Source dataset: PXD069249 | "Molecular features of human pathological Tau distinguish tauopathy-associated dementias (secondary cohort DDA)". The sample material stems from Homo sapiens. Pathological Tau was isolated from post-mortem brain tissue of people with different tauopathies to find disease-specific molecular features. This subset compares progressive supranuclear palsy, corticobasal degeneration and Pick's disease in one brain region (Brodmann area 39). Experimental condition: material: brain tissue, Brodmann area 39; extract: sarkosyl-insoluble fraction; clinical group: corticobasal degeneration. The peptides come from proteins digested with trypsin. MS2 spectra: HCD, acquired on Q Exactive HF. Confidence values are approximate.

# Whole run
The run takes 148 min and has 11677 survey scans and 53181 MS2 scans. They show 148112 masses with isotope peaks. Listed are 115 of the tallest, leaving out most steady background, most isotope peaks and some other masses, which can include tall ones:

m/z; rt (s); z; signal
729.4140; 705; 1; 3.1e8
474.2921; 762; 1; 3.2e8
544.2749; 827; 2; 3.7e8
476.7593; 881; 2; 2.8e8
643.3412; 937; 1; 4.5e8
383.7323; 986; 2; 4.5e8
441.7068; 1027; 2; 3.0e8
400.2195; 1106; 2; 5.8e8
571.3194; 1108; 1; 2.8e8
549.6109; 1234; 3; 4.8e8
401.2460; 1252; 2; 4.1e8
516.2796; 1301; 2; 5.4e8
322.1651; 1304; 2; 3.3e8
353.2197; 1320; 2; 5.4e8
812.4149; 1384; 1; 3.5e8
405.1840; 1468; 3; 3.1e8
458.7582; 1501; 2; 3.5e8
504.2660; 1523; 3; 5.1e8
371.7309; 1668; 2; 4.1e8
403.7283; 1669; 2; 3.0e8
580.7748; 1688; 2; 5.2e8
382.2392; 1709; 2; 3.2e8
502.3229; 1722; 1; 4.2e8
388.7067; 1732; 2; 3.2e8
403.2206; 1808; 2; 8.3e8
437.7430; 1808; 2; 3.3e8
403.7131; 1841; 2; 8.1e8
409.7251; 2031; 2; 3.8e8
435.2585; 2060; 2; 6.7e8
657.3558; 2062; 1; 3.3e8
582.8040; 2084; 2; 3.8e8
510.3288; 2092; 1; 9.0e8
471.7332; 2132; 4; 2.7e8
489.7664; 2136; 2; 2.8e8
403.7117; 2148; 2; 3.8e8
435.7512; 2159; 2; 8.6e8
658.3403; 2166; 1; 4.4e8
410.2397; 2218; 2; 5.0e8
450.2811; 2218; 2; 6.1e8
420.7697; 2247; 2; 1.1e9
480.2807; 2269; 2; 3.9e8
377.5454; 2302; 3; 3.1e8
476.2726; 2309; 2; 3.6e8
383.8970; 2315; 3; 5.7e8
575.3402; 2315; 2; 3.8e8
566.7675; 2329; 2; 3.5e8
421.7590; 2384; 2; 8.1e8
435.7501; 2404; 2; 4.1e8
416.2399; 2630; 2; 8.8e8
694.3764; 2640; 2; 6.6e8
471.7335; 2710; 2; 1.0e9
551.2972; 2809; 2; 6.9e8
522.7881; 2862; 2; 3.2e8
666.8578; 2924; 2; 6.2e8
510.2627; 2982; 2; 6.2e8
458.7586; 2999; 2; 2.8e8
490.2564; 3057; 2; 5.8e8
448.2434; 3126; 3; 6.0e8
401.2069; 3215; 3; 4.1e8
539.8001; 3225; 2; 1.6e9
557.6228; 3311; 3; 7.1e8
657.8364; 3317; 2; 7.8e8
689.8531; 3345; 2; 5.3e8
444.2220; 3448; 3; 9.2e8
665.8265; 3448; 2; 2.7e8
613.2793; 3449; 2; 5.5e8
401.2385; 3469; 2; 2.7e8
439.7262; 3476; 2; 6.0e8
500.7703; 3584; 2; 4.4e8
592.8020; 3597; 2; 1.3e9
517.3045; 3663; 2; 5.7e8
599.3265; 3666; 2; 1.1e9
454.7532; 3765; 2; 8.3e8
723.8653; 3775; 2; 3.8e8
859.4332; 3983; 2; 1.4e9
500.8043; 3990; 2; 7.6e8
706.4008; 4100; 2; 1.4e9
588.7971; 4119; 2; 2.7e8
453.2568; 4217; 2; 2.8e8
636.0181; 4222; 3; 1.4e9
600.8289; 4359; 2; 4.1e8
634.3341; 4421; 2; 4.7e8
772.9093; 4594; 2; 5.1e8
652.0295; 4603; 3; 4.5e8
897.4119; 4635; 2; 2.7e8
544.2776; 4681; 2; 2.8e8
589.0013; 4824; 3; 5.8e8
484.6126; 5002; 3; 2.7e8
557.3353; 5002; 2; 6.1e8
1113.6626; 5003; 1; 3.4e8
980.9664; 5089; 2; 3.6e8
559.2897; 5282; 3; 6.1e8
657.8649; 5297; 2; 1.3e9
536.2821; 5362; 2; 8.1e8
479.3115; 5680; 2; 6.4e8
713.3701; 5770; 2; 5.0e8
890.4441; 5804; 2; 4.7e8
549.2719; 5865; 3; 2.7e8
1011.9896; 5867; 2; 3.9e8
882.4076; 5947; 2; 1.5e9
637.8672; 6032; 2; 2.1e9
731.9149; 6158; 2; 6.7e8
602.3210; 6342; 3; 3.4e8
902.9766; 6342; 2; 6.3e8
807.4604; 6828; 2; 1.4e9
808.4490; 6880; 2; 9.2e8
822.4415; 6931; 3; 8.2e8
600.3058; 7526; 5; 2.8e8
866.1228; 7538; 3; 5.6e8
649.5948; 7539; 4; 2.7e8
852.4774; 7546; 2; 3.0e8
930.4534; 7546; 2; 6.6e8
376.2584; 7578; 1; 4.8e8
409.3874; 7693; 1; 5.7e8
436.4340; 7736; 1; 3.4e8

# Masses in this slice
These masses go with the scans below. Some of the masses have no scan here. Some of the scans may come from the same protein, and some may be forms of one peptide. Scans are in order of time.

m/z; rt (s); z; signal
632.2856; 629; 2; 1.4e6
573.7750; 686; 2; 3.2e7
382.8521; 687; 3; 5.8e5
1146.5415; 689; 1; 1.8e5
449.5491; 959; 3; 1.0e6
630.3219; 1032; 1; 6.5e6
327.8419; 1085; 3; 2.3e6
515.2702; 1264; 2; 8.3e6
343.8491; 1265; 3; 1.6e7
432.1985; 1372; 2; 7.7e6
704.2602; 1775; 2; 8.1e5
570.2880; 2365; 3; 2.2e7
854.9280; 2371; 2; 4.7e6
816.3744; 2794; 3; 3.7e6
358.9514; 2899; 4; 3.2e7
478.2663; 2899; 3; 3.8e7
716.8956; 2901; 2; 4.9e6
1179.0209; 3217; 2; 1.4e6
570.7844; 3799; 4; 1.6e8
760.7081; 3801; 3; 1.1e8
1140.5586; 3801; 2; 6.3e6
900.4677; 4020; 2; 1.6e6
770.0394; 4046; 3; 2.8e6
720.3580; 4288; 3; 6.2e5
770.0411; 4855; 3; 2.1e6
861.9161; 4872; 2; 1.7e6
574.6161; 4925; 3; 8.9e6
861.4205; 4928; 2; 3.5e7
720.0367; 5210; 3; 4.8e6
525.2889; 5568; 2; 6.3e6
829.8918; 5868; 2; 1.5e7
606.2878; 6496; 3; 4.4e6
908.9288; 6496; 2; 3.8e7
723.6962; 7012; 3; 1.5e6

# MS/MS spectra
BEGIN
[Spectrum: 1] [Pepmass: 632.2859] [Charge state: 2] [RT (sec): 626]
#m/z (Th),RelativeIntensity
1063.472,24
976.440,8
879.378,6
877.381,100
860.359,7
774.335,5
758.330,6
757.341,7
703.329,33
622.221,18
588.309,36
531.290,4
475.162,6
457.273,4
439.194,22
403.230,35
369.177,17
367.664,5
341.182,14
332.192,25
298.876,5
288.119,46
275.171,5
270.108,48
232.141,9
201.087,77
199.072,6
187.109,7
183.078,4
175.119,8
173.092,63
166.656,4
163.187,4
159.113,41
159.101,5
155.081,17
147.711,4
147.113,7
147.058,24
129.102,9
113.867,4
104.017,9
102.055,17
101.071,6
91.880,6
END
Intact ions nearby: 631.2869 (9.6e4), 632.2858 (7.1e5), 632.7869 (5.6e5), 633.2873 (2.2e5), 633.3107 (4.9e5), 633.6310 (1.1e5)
Proposed sequence: AESVC[Propionamide]DGQAGQK (0.99)
Labelled peaks: {"101.07": "imm Q", "102.06": "imm E", "129.10": "y1-H2O", "147.11": "y1", "159.11": "int SV-CO", "173.09": "a2", "183.08": "b2-H2O", "187.11": "int SV", "201.09": "b2", "270.11": "b3-H2O", "275.17": "y2", "288.12": "b3", "332.19": "y3", "369.18": "b4-H2O", "403.23": "y4", "439.19": "y8^2+", "475.16": "int C[Propionamide]DGQ", "531.29": "y5", "588.31": "y6", "703.33": "y7", "860.36": "y8-NH3", "877.38": "y8"}

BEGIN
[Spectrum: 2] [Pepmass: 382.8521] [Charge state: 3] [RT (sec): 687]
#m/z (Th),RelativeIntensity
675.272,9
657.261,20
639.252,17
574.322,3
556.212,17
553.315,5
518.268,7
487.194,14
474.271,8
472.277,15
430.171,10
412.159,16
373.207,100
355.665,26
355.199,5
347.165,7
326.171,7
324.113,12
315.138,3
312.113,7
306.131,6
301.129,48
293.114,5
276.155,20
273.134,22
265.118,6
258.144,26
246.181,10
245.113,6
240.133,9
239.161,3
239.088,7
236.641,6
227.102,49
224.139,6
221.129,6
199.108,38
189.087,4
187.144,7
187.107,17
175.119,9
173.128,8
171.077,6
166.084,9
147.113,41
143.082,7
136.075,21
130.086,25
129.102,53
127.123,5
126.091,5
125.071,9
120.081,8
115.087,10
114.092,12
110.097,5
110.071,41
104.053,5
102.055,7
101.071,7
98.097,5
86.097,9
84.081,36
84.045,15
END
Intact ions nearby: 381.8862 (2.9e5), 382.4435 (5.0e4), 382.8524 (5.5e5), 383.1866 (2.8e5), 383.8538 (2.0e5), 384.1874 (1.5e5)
Proposed sequence: HYEGSTVPEK (0.99)
Labelled peaks: {"84.05": "imm E-H2O", "84.08": "imm K-NH3", "102.06": "imm E", "110.07": "imm H", "129.10": "y1-H2O", "130.09": "y1-NH3", "136.08": "imm Y", "147.11": "y1", "171.08": "int ST-H2O", "187.11": "y3^2+", "189.09": "int ST", "199.11": "int PE-CO", "227.10": "int PE", "236.64": "y4^2+", "258.14": "y2-H2O", "265.12": "int YE-CO", "273.13": "a2", "276.16": "y2", "293.11": "int YE", "301.13": "b2", "326.17": "int VPE", "355.20": "y3-H2O", "373.21": "y3", "412.16": "b3-H2O", "430.17": "b3", "472.28": "y4", "487.19": "b4", "556.21": "b5-H2O", "657.26": "b6-H2O", "675.27": "b6"}

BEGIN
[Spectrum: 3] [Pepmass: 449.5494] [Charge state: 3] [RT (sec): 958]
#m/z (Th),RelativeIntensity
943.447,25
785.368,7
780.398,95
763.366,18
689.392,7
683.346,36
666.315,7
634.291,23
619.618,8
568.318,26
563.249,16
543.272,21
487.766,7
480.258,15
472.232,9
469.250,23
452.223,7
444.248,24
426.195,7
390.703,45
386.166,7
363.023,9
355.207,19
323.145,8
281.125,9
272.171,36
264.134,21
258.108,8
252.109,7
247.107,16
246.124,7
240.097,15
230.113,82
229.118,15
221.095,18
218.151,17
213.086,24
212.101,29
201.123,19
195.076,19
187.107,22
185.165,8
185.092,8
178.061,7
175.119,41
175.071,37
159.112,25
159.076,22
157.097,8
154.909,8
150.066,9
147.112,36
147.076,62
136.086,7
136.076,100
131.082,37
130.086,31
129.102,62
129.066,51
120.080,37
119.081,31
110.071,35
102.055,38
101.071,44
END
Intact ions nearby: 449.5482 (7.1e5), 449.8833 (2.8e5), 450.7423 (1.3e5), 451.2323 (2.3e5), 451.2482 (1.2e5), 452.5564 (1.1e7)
Proposed sequence: SSTQYPDVNHAK (0.99)
Labelled peaks: {"101.07": "imm Q", "110.07": "imm H", "129.10": "y1-H2O", "130.09": "y1-NH3", "136.08": "imm Y", "147.08": "a2", "147.11": "y1", "175.07": "b2", "185.09": "int PD-CO", "201.12": "y2-NH3", "212.10": "int TQ-H2O", "213.09": "int PD", "218.15": "y2", "230.11": "int TQ", "252.11": "int NH", "258.11": "b3-H2O", "323.15": "int NHA", "355.21": "y3", "386.17": "b4-H2O", "390.70": "y7^2+", "426.20": "int PDVN", "452.22": "y4-NH3", "469.25": "y4", "472.23": "y8^2+", "568.32": "y5", "634.29": "int PDVNHA", "666.32": "y6-NH3", "683.35": "y6", "763.37": "y7-NH3", "780.40": "y7"}

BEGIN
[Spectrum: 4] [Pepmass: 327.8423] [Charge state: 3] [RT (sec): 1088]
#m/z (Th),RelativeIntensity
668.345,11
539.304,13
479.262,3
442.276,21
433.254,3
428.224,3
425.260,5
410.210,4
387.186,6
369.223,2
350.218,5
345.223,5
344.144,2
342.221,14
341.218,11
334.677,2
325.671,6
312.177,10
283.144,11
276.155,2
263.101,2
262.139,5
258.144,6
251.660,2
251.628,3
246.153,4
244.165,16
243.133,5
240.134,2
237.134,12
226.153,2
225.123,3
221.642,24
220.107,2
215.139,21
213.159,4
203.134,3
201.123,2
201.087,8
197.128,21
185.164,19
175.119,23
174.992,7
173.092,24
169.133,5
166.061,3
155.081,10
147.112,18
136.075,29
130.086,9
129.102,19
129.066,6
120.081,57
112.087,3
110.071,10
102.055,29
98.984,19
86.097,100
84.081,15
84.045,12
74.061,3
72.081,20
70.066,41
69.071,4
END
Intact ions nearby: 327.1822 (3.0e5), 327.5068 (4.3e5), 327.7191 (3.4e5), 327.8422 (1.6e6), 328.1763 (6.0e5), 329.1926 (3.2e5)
Proposed sequence: AEIENLHR (0.99)
Labelled peaks: {"84.05": "imm E-H2O", "86.10": "imm L/I", "102.06": "imm E", "110.07": "imm H", "112.09": "imm R-NH3", "173.09": "a2", "175.12": "y1", "201.09": "b2", "312.18": "y2", "325.67": "y5-H2O^2+", "334.68": "y5^2+", "425.26": "y3", "539.30": "y4", "668.35": "y5"}

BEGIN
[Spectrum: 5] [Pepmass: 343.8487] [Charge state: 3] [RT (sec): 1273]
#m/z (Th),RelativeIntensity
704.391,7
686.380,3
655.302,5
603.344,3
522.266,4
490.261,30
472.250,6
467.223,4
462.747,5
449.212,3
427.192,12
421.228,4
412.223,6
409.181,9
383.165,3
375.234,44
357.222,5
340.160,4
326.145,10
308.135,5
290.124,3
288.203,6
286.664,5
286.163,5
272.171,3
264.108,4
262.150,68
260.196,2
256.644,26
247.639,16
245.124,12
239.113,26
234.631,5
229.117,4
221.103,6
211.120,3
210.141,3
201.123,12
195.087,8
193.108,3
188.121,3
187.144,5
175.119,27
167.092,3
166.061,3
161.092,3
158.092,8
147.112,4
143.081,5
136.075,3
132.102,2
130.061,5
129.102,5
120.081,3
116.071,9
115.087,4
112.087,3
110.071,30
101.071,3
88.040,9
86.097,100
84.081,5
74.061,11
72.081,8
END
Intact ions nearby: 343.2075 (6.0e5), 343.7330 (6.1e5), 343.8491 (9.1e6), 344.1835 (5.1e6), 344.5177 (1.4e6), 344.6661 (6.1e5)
Proposed sequence: STHTLDLSR (0.99)
Labelled peaks: {"74.06": "imm T", "86.10": "imm L/I", "88.04": "imm D", "110.07": "imm H", "112.09": "imm R-NH3", "158.09": "y1-NH3", "161.09": "a2", "175.12": "y1", "188.12": "y3^2+", "201.12": "int LS", "211.12": "int TH-CO", "221.10": "int TH-H2O", "229.12": "int LD", "239.11": "int TH", "245.12": "y2-NH3", "262.15": "y2", "308.14": "b3-H2O", "326.15": "b3", "340.16": "int THT", "357.22": "y3-H2O", "375.23": "y3", "409.18": "b4-H2O", "412.22": "y7-H2O^2+", "421.23": "y7^2+", "427.19": "b4", "462.75": "y8-H2O^2+", "467.22": "int HTLD", "472.25": "y4-H2O", "490.26": "y4", "522.27": "b5-H2O", "603.34": "y5", "655.30": "b6", "686.38": "y6-H2O", "704.39": "y6"}

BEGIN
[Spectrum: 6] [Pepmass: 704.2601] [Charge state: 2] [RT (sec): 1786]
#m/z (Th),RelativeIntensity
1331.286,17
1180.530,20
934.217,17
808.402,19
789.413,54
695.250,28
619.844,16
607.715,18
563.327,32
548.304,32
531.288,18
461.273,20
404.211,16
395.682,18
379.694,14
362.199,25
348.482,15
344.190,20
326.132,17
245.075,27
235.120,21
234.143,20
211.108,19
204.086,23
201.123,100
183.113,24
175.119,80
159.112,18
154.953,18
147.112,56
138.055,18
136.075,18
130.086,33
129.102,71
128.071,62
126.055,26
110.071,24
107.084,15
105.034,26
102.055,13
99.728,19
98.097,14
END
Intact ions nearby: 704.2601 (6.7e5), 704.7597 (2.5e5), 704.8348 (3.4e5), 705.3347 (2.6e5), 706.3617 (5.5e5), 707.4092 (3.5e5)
Proposed sequence: no peptide assigned

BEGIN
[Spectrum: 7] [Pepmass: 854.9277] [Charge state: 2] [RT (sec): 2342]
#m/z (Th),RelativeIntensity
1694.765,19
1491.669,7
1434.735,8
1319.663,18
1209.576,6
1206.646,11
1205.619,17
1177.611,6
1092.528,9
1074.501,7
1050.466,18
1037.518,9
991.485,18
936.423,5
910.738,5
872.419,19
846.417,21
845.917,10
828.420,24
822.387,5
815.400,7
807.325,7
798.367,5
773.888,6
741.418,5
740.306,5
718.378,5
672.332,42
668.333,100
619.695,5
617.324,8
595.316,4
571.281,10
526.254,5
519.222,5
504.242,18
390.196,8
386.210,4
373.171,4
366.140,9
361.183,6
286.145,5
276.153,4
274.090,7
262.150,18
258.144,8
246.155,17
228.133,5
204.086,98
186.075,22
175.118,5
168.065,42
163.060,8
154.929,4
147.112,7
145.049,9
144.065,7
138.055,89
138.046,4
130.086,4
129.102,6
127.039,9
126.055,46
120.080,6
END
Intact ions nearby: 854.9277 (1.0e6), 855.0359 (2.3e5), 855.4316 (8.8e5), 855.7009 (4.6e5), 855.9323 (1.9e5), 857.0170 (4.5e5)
Proposed sequence: LRTEGDGVYTLNNEK (0.99)
Labelled peaks: {"129.10": "y1-H2O", "130.09": "y1-NH3", "147.11": "y1", "258.14": "y2-H2O", "276.15": "y2", "373.17": "y3-NH3", "390.20": "y3", "504.24": "y4", "617.32": "y5", "672.33": "b6", "718.38": "y6", "828.42": "b8", "845.92": "parent-H2O^2+", "846.42": "parent-NH3^2+", "991.49": "b9", "1037.52": "y9", "1074.50": "b10-H2O", "1092.53": "b10", "1205.62": "b11", "1209.58": "y11", "1319.66": "b12"}

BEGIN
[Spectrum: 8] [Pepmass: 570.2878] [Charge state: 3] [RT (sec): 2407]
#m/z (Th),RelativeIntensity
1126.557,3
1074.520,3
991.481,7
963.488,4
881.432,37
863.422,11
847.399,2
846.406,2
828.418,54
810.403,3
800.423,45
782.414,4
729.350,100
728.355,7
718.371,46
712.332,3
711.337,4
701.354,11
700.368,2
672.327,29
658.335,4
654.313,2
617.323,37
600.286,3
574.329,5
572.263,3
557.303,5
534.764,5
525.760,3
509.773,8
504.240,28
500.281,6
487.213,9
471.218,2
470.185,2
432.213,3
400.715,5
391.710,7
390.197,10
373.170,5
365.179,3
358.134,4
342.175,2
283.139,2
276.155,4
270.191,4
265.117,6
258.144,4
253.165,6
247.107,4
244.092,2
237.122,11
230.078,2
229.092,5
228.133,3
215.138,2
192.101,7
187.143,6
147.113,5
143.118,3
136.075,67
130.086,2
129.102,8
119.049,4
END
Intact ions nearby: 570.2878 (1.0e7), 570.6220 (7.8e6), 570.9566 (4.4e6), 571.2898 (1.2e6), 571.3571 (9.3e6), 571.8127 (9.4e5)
Same neutral mass as scan 7, at another charge. Shared peaks include scan 7's b8, b9, y1, y2, y3, y4, y5 and y6.
Proposed sequence: LRTEGDGVYTLNNEK (0.99)
Labelled peaks: {"129.10": "y1-H2O", "130.09": "y1-NH3", "136.08": "imm Y", "147.11": "y1", "187.14": "int TL-CO", "215.14": "int TL", "228.13": "int LN", "229.09": "int NN", "230.08": "int GDG", "237.12": "int YT-CO", "244.09": "int NE", "247.11": "int YT-H2O", "253.17": "b2-NH3", "258.14": "y2-H2O", "265.12": "int YT", "270.19": "b2", "276.16": "y2", "342.18": "int LNN", "358.13": "int NNE", "365.18": "b7^2+", "373.17": "y3-NH3", "390.20": "y3", "432.21": "y7-H2O^2+", "471.22": "int LNNE", "487.21": "y4-NH3", "500.28": "b4", "504.24": "y4", "557.30": "b5", "617.32": "y5", "654.31": "b6-H2O", "672.33": "b6", "701.35": "a7", "711.34": "b7-H2O", "718.37": "y6", "729.35": "b7", "800.42": "a8", "810.40": "b8-H2O", "828.42": "b8", "863.42": "y7-H2O", "881.43": "y7", "963.49": "a9", "991.48": "b9", "1074.52": "b10-H2O"}

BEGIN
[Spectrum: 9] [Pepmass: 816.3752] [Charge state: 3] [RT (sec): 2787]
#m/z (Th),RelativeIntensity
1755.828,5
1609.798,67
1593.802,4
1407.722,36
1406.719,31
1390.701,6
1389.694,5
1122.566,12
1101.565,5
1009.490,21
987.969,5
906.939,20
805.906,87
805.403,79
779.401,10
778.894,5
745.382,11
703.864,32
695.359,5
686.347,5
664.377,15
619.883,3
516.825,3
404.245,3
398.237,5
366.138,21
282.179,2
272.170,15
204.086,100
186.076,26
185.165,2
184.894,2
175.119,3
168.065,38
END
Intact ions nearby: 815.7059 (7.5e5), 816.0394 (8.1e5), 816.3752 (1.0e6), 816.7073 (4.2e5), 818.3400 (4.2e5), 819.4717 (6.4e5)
Proposed sequence: GLNLTEDTYKPR, glycosylated (about 1038 Da of glycan, composition uncertain), taking the precursor as the M+2 isotope peak (0.90)
Labelled peaks: {"168.07": "HexNAc-2H2O", "175.12": "y1", "186.08": "HexNAc-H2O", "204.09": "HexNAc", "272.17": "y2", "366.14": "HexHexNAc", "398.24": "b4", "664.38": "y5", "703.86": "Y0^2+", "779.40": "y6", "805.40": "Y1^2+", "805.91": "Y1^2+ M+1", "906.94": "Y2^2+", "987.97": "Y3^2+", "1009.49": "y8", "1122.57": "y9", "1406.72": "Y0", "1407.72": "Y0 M+1", "1609.80": "Y1"}

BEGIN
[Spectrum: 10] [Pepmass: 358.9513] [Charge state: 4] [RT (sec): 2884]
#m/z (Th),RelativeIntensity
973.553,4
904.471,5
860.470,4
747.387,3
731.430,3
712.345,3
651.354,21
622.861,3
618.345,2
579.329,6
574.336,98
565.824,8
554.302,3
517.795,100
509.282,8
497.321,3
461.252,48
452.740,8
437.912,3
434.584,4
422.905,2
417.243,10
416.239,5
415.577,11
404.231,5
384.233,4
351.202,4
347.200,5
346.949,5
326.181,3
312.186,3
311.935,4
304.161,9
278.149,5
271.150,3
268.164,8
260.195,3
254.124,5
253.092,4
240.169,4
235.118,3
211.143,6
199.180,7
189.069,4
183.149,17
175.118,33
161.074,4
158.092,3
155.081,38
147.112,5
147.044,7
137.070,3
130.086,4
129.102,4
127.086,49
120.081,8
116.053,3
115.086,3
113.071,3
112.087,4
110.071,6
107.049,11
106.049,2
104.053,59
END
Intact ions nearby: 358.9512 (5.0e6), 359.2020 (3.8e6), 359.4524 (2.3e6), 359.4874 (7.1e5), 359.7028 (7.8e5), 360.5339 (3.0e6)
Proposed sequence: MGPLINRPHLER (0.99)
Labelled peaks: {"104.05": "imm M", "110.07": "imm H", "112.09": "imm R-NH3", "127.09": "int GP-CO", "155.08": "int GP", "158.09": "y1-NH3", "161.07": "a2", "175.12": "y1", "183.15": "int PL-CO", "189.07": "b2", "211.14": "int PL", "235.12": "int PH", "268.16": "int GPL", "271.15": "int NR", "304.16": "y2", "311.94": "y10^4+", "312.19": "y10^4+ M+1", "326.18": "y5^2+", "384.23": "int INR", "404.23": "y6^2+", "415.58": "y10^3+", "417.24": "y3", "434.58": "y11^3+", "452.74": "y7-NH3^2+", "461.25": "y7^2+", "497.32": "int LINR", "509.28": "y8-NH3^2+", "517.80": "y8^2+", "554.30": "y4", "565.82": "y9-NH3^2+", "574.34": "y9^2+", "622.86": "y10^2+", "651.35": "y5", "904.47": "y7-NH3"}

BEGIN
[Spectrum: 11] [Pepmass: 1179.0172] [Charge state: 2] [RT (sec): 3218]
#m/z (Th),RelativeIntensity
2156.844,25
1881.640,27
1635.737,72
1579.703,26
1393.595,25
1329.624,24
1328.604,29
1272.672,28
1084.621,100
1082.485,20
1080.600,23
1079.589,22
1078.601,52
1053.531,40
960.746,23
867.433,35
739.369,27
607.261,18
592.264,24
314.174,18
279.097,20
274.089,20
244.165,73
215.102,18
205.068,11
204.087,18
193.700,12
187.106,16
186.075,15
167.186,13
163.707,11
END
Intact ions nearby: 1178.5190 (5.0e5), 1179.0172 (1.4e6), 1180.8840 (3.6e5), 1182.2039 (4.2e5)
Proposed sequence: unassigned

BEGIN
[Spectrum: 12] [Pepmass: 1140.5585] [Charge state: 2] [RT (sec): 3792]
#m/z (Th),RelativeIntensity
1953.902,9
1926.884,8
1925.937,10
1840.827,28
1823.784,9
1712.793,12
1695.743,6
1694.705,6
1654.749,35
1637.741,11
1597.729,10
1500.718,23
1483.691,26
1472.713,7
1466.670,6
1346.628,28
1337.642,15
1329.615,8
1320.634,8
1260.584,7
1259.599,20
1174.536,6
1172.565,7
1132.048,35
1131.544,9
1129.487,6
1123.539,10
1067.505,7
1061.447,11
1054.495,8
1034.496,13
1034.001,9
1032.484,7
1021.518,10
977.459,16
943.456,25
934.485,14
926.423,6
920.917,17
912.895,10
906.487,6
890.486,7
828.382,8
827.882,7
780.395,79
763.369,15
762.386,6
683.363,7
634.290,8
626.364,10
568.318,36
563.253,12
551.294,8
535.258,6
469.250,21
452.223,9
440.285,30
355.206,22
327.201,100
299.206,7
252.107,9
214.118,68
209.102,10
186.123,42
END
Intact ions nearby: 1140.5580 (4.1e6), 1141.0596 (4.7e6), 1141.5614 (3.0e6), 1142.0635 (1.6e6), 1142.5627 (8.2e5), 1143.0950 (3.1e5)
Compared with scan 3, the neutral mass is about 933.48 Da heavier. Recurring here: scan 3's y3, y4, y5 and y7.
Proposed sequence: NVIIWGNHSSTQYPDVNHAK (0.99)
Labelled peaks: {"186.12": "a2", "209.10": "int HA", "214.12": "b2", "252.11": "int NH", "299.21": "a3", "327.20": "b3", "355.21": "y3", "440.29": "b4", "452.22": "y4-NH3", "469.25": "y4", "551.29": "y5-NH3", "563.25": "int PDVNH", "568.32": "y5", "626.36": "b5", "634.29": "int PDVNHA", "762.39": "y7-H2O", "763.37": "y7-NH3", "780.40": "y7", "827.88": "y15^2+", "828.38": "y15^2+ M+1", "906.49": "a8", "920.92": "y16^2+", "934.49": "b8", "943.46": "y8", "977.46": "y17^2+", "1021.52": "b9", "1034.00": "y18^2+", "1034.50": "y18^2+ M+1", "1054.50": "y9-NH3", "1067.51": "b19^2+", "1131.54": "parent-H2O^2+", "1132.05": "parent-NH3^2+", "1172.57": "y10", "1259.60": "y11", "1320.63": "b12-NH3", "1337.64": "b12", "1346.63": "y12", "1466.67": "y13-NH3", "1472.71": "a13", "1483.69": "y13", "1500.72": "b13", "1597.73": "y14", "1654.75": "y15", "1712.79": "b15", "1840.83": "y16", "1953.90": "y17"}

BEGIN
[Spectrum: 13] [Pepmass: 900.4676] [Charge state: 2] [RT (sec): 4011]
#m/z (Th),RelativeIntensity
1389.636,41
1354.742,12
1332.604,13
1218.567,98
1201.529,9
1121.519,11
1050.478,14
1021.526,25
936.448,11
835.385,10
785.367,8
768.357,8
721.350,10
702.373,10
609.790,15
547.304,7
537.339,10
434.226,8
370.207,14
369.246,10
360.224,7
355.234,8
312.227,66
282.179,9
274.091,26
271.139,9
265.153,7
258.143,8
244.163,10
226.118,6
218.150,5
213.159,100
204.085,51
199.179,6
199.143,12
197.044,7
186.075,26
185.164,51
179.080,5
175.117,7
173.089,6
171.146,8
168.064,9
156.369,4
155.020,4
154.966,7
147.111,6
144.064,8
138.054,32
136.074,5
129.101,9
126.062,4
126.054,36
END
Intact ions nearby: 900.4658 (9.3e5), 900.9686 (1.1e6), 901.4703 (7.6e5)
Proposed sequence: VIVVGNPANTNC[Propionamide]LTAS[Formyl]K (0.65); alternatively VIVVGNPANTNC[Propionamide]LT[Formyl]ASK (0.25)
Labelled peaks, assuming the first: {"129.10": "y1-H2O", "147.11": "y1", "171.15": "int VV-CO", "173.09": "int TA", "185.16": "a2", "199.14": "int VV", "213.16": "b2", "271.14": "int VGN", "312.23": "b3", "369.25": "int IVVG", "370.21": "int VVGN", "434.23": "y4", "547.30": "y5", "609.79": "y11^2+", "721.35": "y6", "835.39": "y7", "936.45": "y8", "1050.48": "y9", "1121.52": "y10", "1201.53": "y11-NH3", "1218.57": "y11", "1332.60": "y12", "1389.64": "y13"}

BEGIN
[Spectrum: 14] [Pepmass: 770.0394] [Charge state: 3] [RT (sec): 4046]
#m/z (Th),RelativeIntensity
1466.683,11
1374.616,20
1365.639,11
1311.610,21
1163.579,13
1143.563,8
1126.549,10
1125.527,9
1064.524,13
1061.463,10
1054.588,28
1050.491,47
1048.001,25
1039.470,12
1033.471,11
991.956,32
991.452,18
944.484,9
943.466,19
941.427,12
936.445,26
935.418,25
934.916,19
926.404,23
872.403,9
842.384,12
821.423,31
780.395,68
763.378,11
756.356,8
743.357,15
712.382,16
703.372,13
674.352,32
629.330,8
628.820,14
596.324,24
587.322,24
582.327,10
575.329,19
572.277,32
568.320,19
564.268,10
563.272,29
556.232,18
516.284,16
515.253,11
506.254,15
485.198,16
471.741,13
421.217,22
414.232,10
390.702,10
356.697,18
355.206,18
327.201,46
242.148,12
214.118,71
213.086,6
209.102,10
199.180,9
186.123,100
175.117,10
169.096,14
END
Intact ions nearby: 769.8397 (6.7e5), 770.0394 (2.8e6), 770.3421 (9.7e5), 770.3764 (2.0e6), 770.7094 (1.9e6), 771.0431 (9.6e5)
Proposed sequence: NVIIWGNHSS[Formyl]TQYPDVNHAK (0.15); alternatively NVIIWGNHS[Formyl]STQYPDVNHAK (0.15); alternatively NVIIWGNHSST[Formyl]QYPDVNHAK (0.05)
Labelled peaks, assuming the first: {"186.12": "a2", "214.12": "b2", "327.20": "b3", "355.21": "y3", "390.70": "y7^2+", "568.32": "y5", "756.36": "y13^2+", "763.38": "y7-NH3", "780.40": "y7", "926.40": "y16-NH3^2+", "934.92": "y16^2+", "935.42": "y16^2+ M+1", "943.47": "y8", "991.45": "y17^2+", "991.96": "y17^2+ M+1", "1039.47": "y18-NH3^2+", "1048.00": "y18^2+", "1365.64": "b12", "1374.62": "y12"}

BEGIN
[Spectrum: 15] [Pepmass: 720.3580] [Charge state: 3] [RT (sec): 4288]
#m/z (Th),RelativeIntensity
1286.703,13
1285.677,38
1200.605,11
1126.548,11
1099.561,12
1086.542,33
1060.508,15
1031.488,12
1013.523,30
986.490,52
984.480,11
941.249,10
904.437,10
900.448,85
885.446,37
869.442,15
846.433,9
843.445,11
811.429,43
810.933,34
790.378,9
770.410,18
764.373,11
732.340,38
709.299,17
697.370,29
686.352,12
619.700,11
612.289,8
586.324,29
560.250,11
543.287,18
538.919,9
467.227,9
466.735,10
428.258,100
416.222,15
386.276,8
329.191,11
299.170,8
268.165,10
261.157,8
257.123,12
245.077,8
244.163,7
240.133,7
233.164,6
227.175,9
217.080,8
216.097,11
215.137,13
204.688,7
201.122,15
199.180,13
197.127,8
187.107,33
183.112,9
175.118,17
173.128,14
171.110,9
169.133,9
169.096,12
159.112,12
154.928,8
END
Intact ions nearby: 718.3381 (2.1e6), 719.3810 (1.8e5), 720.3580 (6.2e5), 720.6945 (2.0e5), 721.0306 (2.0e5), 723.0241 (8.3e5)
Proposed sequence: KAC[Propionamide]ADATLSQITN[Deamidated]NIDPVGR (0.95)
Labelled peaks: {"175.12": "y1", "183.11": "b2-NH3", "428.26": "y4", "466.74": "b9^2+", "543.29": "y5", "560.25": "b5", "732.34": "b7", "770.41": "y7", "885.45": "y8", "984.48": "b19-NH3^2+", "986.49": "y9", "1060.51": "b10", "1099.56": "y10"}

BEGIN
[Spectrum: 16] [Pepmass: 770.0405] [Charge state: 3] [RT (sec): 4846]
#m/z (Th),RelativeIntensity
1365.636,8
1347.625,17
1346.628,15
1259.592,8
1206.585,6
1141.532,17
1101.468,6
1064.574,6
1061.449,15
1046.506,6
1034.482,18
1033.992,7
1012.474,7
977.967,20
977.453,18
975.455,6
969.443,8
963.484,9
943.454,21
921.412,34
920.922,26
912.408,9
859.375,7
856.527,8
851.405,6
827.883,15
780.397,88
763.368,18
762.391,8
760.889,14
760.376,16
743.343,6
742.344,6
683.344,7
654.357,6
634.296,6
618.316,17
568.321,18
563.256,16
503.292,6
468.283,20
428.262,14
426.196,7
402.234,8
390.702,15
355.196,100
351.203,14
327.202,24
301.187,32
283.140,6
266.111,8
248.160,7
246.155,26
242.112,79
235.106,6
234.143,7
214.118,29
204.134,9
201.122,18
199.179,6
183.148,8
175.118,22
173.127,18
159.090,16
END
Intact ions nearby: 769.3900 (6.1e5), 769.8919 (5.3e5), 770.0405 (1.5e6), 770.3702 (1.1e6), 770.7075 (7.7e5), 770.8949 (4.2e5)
Relative to scan 12, the neutral mass is about 28.00 Da heavier. The peaks in common include scan 12's y5, y7, y8, y11, y12, y15^2+, y16^2+ and y18^2+. Shifted by that mass: scan 12's b2 to 242.11, b3 to 355.20, b4 to 468.28, b5 to 654.36, b12 to 1365.64.
Proposed sequence: [Formyl]-NVIIWGNHSSTQYPDVNHAK (0.90)
Labelled peaks: {"159.09": "imm W", "201.12": "y2-NH3", "214.12": "a2", "242.11": "b2", "327.20": "a3", "355.20": "b3", "390.70": "y7^2+", "426.20": "int PDVN", "468.28": "b4", "563.26": "int PDVNH", "568.32": "y5", "634.30": "int PDVNHA", "654.36": "b5", "683.34": "y6", "742.34": "y13^2+", "762.39": "y7-H2O", "763.37": "y7-NH3", "780.40": "y7", "827.88": "y15^2+", "912.41": "y16-NH3^2+", "920.92": "y16^2+", "943.45": "y8", "977.45": "b17^2+", "1033.99": "y18^2+", "1259.59": "y11", "1346.63": "y12", "1347.63": "b12-H2O", "1365.64": "b12"}

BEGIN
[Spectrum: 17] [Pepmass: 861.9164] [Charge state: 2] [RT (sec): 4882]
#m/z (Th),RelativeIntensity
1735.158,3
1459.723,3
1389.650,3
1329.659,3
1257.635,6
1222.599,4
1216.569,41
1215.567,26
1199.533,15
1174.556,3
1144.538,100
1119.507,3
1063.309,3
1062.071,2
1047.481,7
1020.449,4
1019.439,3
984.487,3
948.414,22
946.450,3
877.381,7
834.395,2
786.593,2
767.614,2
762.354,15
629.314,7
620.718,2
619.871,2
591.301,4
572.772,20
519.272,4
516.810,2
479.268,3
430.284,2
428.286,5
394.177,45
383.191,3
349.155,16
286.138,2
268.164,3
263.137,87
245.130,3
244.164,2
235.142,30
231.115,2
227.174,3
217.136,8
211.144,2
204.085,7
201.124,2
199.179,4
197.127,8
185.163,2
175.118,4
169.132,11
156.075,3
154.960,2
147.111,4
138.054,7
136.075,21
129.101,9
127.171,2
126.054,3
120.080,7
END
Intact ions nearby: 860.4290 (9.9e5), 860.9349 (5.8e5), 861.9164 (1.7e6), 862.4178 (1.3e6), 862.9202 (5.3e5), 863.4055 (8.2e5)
Proposed sequence: YVMLPVADQDQ[Deamidated]C[Propionamide]IR (0.75); alternatively YVMLPVADQ[Deamidated]DQC[Propionamide]IR (0.10)
Labelled peaks, assuming the first: {"136.08": "imm Y", "169.13": "int PV-CO", "175.12": "y1", "197.13": "int PV", "211.14": "int LP", "231.12": "int VM", "235.14": "a2", "245.13": "b2-H2O", "263.14": "b2", "268.16": "int PVA", "286.14": "int VAD", "383.19": "int PVAD", "394.18": "b3", "591.30": "y4", "1020.45": "y8", "1119.51": "y9", "1199.53": "y10-NH3", "1216.57": "y10", "1329.66": "y11"}

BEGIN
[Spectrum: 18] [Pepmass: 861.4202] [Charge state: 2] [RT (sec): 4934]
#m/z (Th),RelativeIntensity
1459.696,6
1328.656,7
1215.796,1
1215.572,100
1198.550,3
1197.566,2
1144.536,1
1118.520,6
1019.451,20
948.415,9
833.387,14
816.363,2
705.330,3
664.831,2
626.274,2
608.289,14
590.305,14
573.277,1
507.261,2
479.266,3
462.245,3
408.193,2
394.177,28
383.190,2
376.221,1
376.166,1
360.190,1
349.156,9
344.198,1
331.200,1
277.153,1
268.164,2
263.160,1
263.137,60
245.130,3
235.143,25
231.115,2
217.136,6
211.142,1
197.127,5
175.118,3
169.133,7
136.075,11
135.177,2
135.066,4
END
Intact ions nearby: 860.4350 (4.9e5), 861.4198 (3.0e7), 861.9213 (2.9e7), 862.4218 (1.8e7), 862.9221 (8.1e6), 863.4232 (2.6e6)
Proposed sequence: YVMLPVADQDQC[Propionamide]IR (0.99)
Labelled peaks: {"136.08": "imm Y", "169.13": "int PV-CO", "175.12": "y1", "197.13": "int PV", "211.14": "int LP", "231.12": "int VM", "235.14": "a2", "245.13": "b2-H2O", "263.14": "b2", "268.16": "int PVA", "344.20": "int VML", "376.17": "b3-H2O", "383.19": "int PVAD", "394.18": "b3", "462.25": "y3", "479.27": "a4", "507.26": "b4", "573.28": "y4-NH3", "590.31": "y4", "608.29": "y10^2+", "626.27": "int PVADQD", "664.83": "y11^2+", "705.33": "y5", "816.36": "y6-NH3", "833.39": "y6", "948.42": "y7", "1019.45": "y8", "1118.52": "y9", "1197.57": "y10-H2O", "1198.55": "y10-NH3", "1215.57": "y10", "1328.66": "y11", "1459.70": "y12"}

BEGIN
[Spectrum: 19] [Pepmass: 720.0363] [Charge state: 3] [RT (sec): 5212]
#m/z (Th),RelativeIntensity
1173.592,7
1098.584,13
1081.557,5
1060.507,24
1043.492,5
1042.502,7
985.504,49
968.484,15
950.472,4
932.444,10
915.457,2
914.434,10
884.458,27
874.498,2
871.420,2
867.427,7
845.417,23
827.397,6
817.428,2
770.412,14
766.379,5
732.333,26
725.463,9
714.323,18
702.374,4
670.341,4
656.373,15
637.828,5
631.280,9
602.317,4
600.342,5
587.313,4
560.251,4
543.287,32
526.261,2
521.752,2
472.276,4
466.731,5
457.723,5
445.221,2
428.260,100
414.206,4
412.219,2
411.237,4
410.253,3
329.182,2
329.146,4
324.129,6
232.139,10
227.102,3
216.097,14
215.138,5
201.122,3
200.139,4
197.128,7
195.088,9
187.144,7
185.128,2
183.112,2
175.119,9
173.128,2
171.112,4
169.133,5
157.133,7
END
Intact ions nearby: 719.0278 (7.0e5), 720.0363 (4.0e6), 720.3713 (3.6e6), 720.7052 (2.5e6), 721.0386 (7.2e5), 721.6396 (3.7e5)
Compared with scan 15, the neutral mass is about 0.97 Da lighter. Shared peaks include scan 15's b5, b7, b9^2+, b10, y1, y4, y5 and y7. Shifted by that mass: that scan's y9 to 985.50, y10 to 1098.58.
Proposed sequence: KAC[Propionamide]ADATLSQITNNIDPVGR (0.99)
Labelled peaks: {"169.13": "int PV-CO", "173.13": "int LS-CO", "175.12": "y1", "183.11": "b2-NH3", "187.14": "int TL-CO", "197.13": "int PV", "200.14": "b2", "201.12": "int LS", "215.14": "int TL", "216.10": "int SQ", "232.14": "y2", "329.18": "int LSQ", "410.25": "y4-H2O", "411.24": "y4-NH3", "414.21": "b8-H2O^2+", "428.26": "y4", "445.22": "b4", "457.72": "b9-H2O^2+", "466.73": "b9^2+", "521.75": "b10-H2O^2+", "526.26": "y5-NH3", "543.29": "y5", "560.25": "b5", "631.28": "b6", "637.83": "b12^2+", "656.37": "y6", "714.32": "b7-H2O", "732.33": "b7", "770.41": "y7", "845.42": "b8", "867.43": "y8-NH3", "884.46": "y8", "932.44": "b9", "968.48": "y9-NH3", "985.50": "y9", "1042.50": "b10-H2O", "1060.51": "b10", "1081.56": "y10-NH3", "1098.58": "y10", "1173.59": "b11"}

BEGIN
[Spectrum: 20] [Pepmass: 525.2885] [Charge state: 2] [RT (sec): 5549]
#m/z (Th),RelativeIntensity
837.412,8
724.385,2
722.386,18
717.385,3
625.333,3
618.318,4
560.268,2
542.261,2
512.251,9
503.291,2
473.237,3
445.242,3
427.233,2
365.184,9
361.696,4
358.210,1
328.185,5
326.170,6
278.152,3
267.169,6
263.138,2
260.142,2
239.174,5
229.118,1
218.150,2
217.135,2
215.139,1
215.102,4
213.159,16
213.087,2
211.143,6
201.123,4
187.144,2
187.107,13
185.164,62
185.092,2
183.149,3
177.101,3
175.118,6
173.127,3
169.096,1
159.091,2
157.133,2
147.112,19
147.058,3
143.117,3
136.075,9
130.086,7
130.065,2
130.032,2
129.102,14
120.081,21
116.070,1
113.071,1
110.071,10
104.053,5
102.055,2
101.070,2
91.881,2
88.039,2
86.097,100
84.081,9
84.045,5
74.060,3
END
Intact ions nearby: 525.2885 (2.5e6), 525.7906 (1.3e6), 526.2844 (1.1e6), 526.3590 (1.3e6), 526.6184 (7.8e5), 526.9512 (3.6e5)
Proposed sequence: LVDPLFSMK (0.99)
Labelled peaks: {"84.08": "imm K-NH3", "86.10": "imm L/I", "88.04": "imm D", "104.05": "imm M", "120.08": "imm F", "129.10": "y1-H2O", "130.09": "y1-NH3", "147.11": "y1", "183.15": "int PL-CO", "185.09": "int DP-CO", "185.16": "a2", "187.11": "int VD-CO", "211.14": "int PL", "213.09": "int DP", "213.16": "b2", "215.10": "int VD", "260.14": "y2-H2O", "278.15": "y2", "326.17": "int DPL", "328.19": "b3", "358.21": "int PLF", "361.70": "y6^2+", "365.18": "y3", "445.24": "int PLFS", "473.24": "int DPLF", "512.25": "y4", "625.33": "y5", "722.39": "y6", "837.41": "y7"}

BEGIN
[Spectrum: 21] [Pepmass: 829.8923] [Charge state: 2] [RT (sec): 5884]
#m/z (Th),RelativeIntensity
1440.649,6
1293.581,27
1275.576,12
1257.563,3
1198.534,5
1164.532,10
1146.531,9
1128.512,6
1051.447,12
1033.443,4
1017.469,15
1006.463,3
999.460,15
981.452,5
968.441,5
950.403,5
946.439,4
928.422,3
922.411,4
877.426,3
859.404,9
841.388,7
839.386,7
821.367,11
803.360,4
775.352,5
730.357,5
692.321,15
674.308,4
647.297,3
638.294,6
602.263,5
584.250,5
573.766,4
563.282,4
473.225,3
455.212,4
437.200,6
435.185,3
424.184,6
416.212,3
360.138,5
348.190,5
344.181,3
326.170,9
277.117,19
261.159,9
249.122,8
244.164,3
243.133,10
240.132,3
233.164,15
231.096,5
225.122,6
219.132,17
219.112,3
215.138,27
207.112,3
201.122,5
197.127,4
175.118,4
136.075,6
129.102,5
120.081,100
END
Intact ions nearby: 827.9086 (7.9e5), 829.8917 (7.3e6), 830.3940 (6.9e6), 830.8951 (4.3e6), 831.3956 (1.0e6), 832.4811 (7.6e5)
Proposed sequence: ELTEEKESAFEFLS (0.99)
Labelled peaks: {"120.08": "imm F", "201.12": "y2-H2O", "215.14": "a2", "219.11": "int AF", "219.13": "y2", "225.12": "b2-H2O", "231.10": "int TE", "233.16": "int FL-CO", "243.13": "b2", "249.12": "int FE-CO", "261.16": "int FL", "277.12": "int FE", "326.17": "b3-H2O", "344.18": "b3", "348.19": "y3-H2O", "360.14": "int TEE", "416.21": "int KESA", "424.18": "int FEF", "435.19": "int ESAF", "455.21": "b4-H2O", "473.23": "b4", "573.77": "b10-H2O^2+", "584.25": "b5-H2O", "602.26": "b5", "638.29": "b11-H2O^2+", "647.30": "b11^2+", "730.36": "b6", "821.37": "parent-NH3^2+", "841.39": "b7-H2O", "859.40": "b7", "928.42": "b8-H2O", "946.44": "b8", "999.46": "b9-H2O", "1017.47": "b9", "1146.53": "b10-H2O", "1164.53": "b10", "1275.58": "b11-H2O", "1293.58": "b11", "1440.65": "b12"}

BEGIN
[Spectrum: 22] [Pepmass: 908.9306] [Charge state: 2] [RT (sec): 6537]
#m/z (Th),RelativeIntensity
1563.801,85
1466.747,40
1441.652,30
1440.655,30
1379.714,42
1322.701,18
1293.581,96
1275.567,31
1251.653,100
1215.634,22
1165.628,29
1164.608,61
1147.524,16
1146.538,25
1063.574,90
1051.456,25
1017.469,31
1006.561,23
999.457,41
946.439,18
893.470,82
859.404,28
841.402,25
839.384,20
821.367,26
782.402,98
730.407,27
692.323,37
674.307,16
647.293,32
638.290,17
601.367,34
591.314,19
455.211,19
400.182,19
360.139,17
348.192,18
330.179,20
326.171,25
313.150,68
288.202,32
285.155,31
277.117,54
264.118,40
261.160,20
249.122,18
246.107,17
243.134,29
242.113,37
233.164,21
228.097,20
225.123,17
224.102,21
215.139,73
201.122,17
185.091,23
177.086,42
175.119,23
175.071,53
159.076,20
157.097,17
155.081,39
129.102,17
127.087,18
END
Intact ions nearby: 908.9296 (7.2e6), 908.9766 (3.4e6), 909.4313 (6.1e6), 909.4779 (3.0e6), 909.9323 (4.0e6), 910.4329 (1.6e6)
Relative to scan 21, this peptide measures about 158.08 Da heavier. Shared peaks include scan 21's b2, b7, b8, b9, b11, b11^2+ and b12.
Proposed sequence: ELTEEKESAFEFLSSA (0.99)
Labelled peaks: {"159.08": "y2-H2O", "177.09": "y2", "215.14": "a2", "225.12": "b2-H2O", "243.13": "b2", "246.11": "y3-H2O", "264.12": "y3", "326.17": "b3-H2O", "330.18": "int FLS-H2O", "348.19": "int FLS", "360.14": "int TEE", "455.21": "b4-H2O", "638.29": "b11-H2O^2+", "647.29": "b11^2+", "841.40": "b7-H2O", "859.40": "b7", "946.44": "b8", "999.46": "b9-H2O", "1017.47": "b9", "1146.54": "b10-H2O", "1147.52": "b10-NH3", "1275.57": "b11-H2O", "1293.58": "b11", "1440.66": "b12", "1441.65": "b12 M+1"}

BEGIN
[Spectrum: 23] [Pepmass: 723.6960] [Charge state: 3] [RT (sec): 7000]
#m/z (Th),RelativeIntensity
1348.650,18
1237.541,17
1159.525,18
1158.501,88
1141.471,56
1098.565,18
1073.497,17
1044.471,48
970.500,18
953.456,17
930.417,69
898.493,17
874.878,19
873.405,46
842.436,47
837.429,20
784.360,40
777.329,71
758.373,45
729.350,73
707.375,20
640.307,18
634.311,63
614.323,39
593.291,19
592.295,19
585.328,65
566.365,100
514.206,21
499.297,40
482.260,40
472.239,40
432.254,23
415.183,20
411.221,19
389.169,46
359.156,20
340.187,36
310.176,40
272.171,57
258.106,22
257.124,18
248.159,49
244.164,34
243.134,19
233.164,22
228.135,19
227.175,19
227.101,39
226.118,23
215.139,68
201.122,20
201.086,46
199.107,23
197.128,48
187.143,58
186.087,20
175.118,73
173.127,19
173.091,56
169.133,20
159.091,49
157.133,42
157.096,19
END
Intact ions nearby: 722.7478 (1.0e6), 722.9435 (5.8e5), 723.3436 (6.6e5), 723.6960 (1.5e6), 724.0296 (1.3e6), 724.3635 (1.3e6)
Proposed sequence: ITEQLIEAINNGDFEAYTK (0.90)
Labelled peaks: {"187.14": "a2", "197.13": "b2-H2O", "215.14": "b2", "248.16": "y2", "359.16": "int TEQ", "411.22": "y3", "472.24": "b4", "482.26": "y4", "585.33": "b5", "593.29": "y5-H2O", "758.37": "y6", "784.36": "y14-NH3^2+", "873.41": "y7", "898.49": "b8", "930.42": "y8", "1044.47": "y9", "1141.47": "y10-NH3", "1158.50": "y10"}

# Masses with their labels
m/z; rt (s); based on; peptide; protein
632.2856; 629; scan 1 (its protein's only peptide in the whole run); AESVC[Propionamide]DGQAGQK; BCAS1 (rests on one peptide)
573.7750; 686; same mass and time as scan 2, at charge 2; HYEGSTVPEK; HP
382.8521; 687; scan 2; HYEGSTVPEK; HP
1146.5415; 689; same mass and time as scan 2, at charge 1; HYEGSTVPEK; HP
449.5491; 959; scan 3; SSTQYPDVNHAK; MDH1
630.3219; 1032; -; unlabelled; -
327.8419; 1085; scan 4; AEIENLHR; MOG
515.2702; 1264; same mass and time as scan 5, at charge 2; STHTLDLSR; LGALS3BP
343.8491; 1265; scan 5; STHTLDLSR; LGALS3BP
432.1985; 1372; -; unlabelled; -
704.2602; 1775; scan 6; unlabelled; -
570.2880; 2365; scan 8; LRTEGDGVYTLNNEK; HP
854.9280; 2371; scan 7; LRTEGDGVYTLNNEK; HP
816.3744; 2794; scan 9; GLNLTEDTYKPR carrying about 1038 Da of N-glycan of unsettled composition, taking the precursor as the M+2 isotope peak; LGALS3BP
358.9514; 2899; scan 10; MGPLINRPHLER; ALDH9A1
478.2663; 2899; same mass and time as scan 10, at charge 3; MGPLINRPHLER; ALDH9A1
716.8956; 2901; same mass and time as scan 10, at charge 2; MGPLINRPHLER; ALDH9A1
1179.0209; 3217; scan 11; unlabelled; -
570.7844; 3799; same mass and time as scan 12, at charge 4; NVIIWGNHSSTQYPDVNHAK; MDH1
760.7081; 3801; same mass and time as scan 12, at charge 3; NVIIWGNHSSTQYPDVNHAK; MDH1
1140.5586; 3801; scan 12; NVIIWGNHSSTQYPDVNHAK; MDH1
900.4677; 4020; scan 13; VIVVGNPANTNC[Propionamide]LTAS[Formyl]K (site uncertain); MDH1
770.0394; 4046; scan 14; NVIIWGNHSS[Formyl]TQYPDVNHAK (only a guess); MDH1, if the peptide is right
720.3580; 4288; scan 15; KAC[Propionamide]ADATLSQITN[Deamidated]NIDPVGR; GNB1
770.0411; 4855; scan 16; [Formyl]-NVIIWGNHSSTQYPDVNHAK; MDH1
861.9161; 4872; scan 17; YVMLPVADQDQ[Deamidated]C[Propionamide]IR (site uncertain); HP
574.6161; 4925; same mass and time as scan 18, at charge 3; YVMLPVADQDQC[Propionamide]IR; HP
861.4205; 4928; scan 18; YVMLPVADQDQC[Propionamide]IR; HP
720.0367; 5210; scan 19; KAC[Propionamide]ADATLSQITNNIDPVGR; GNB1
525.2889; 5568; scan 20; LVDPLFSMK; GNPDA2
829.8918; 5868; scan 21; ELTEEKESAFEFLS; MDH1
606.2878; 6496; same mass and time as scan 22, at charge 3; ELTEEKESAFEFLSSA; MDH1
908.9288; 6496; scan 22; ELTEEKESAFEFLSSA; MDH1
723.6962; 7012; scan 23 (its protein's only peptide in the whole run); ITEQLIEAINNGDFEAYTK; CAMK2G (rests on one peptide)

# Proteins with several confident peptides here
- Scans 2, 7, 8, 17 and 18: 3 peptides of Haptoglobin (HP, P00738). These scans cover residues 117-131 and 298-321 of its 406 residues.
- Scans 3, 12, 13, 16, 21 and 22: 5 peptides of Malate dehydrogenase, cytoplasmic (MDH1, P40925). These scans cover residues 126-142, 180-199 and 319-334 of its 334 residues. Scan 14 may belong here too.
- Scans 5 and 9: 2 peptides of Galectin-3-binding protein (LGALS3BP, Q08380). These scans cover residues 129-137 and 396-407 of its 585 residues.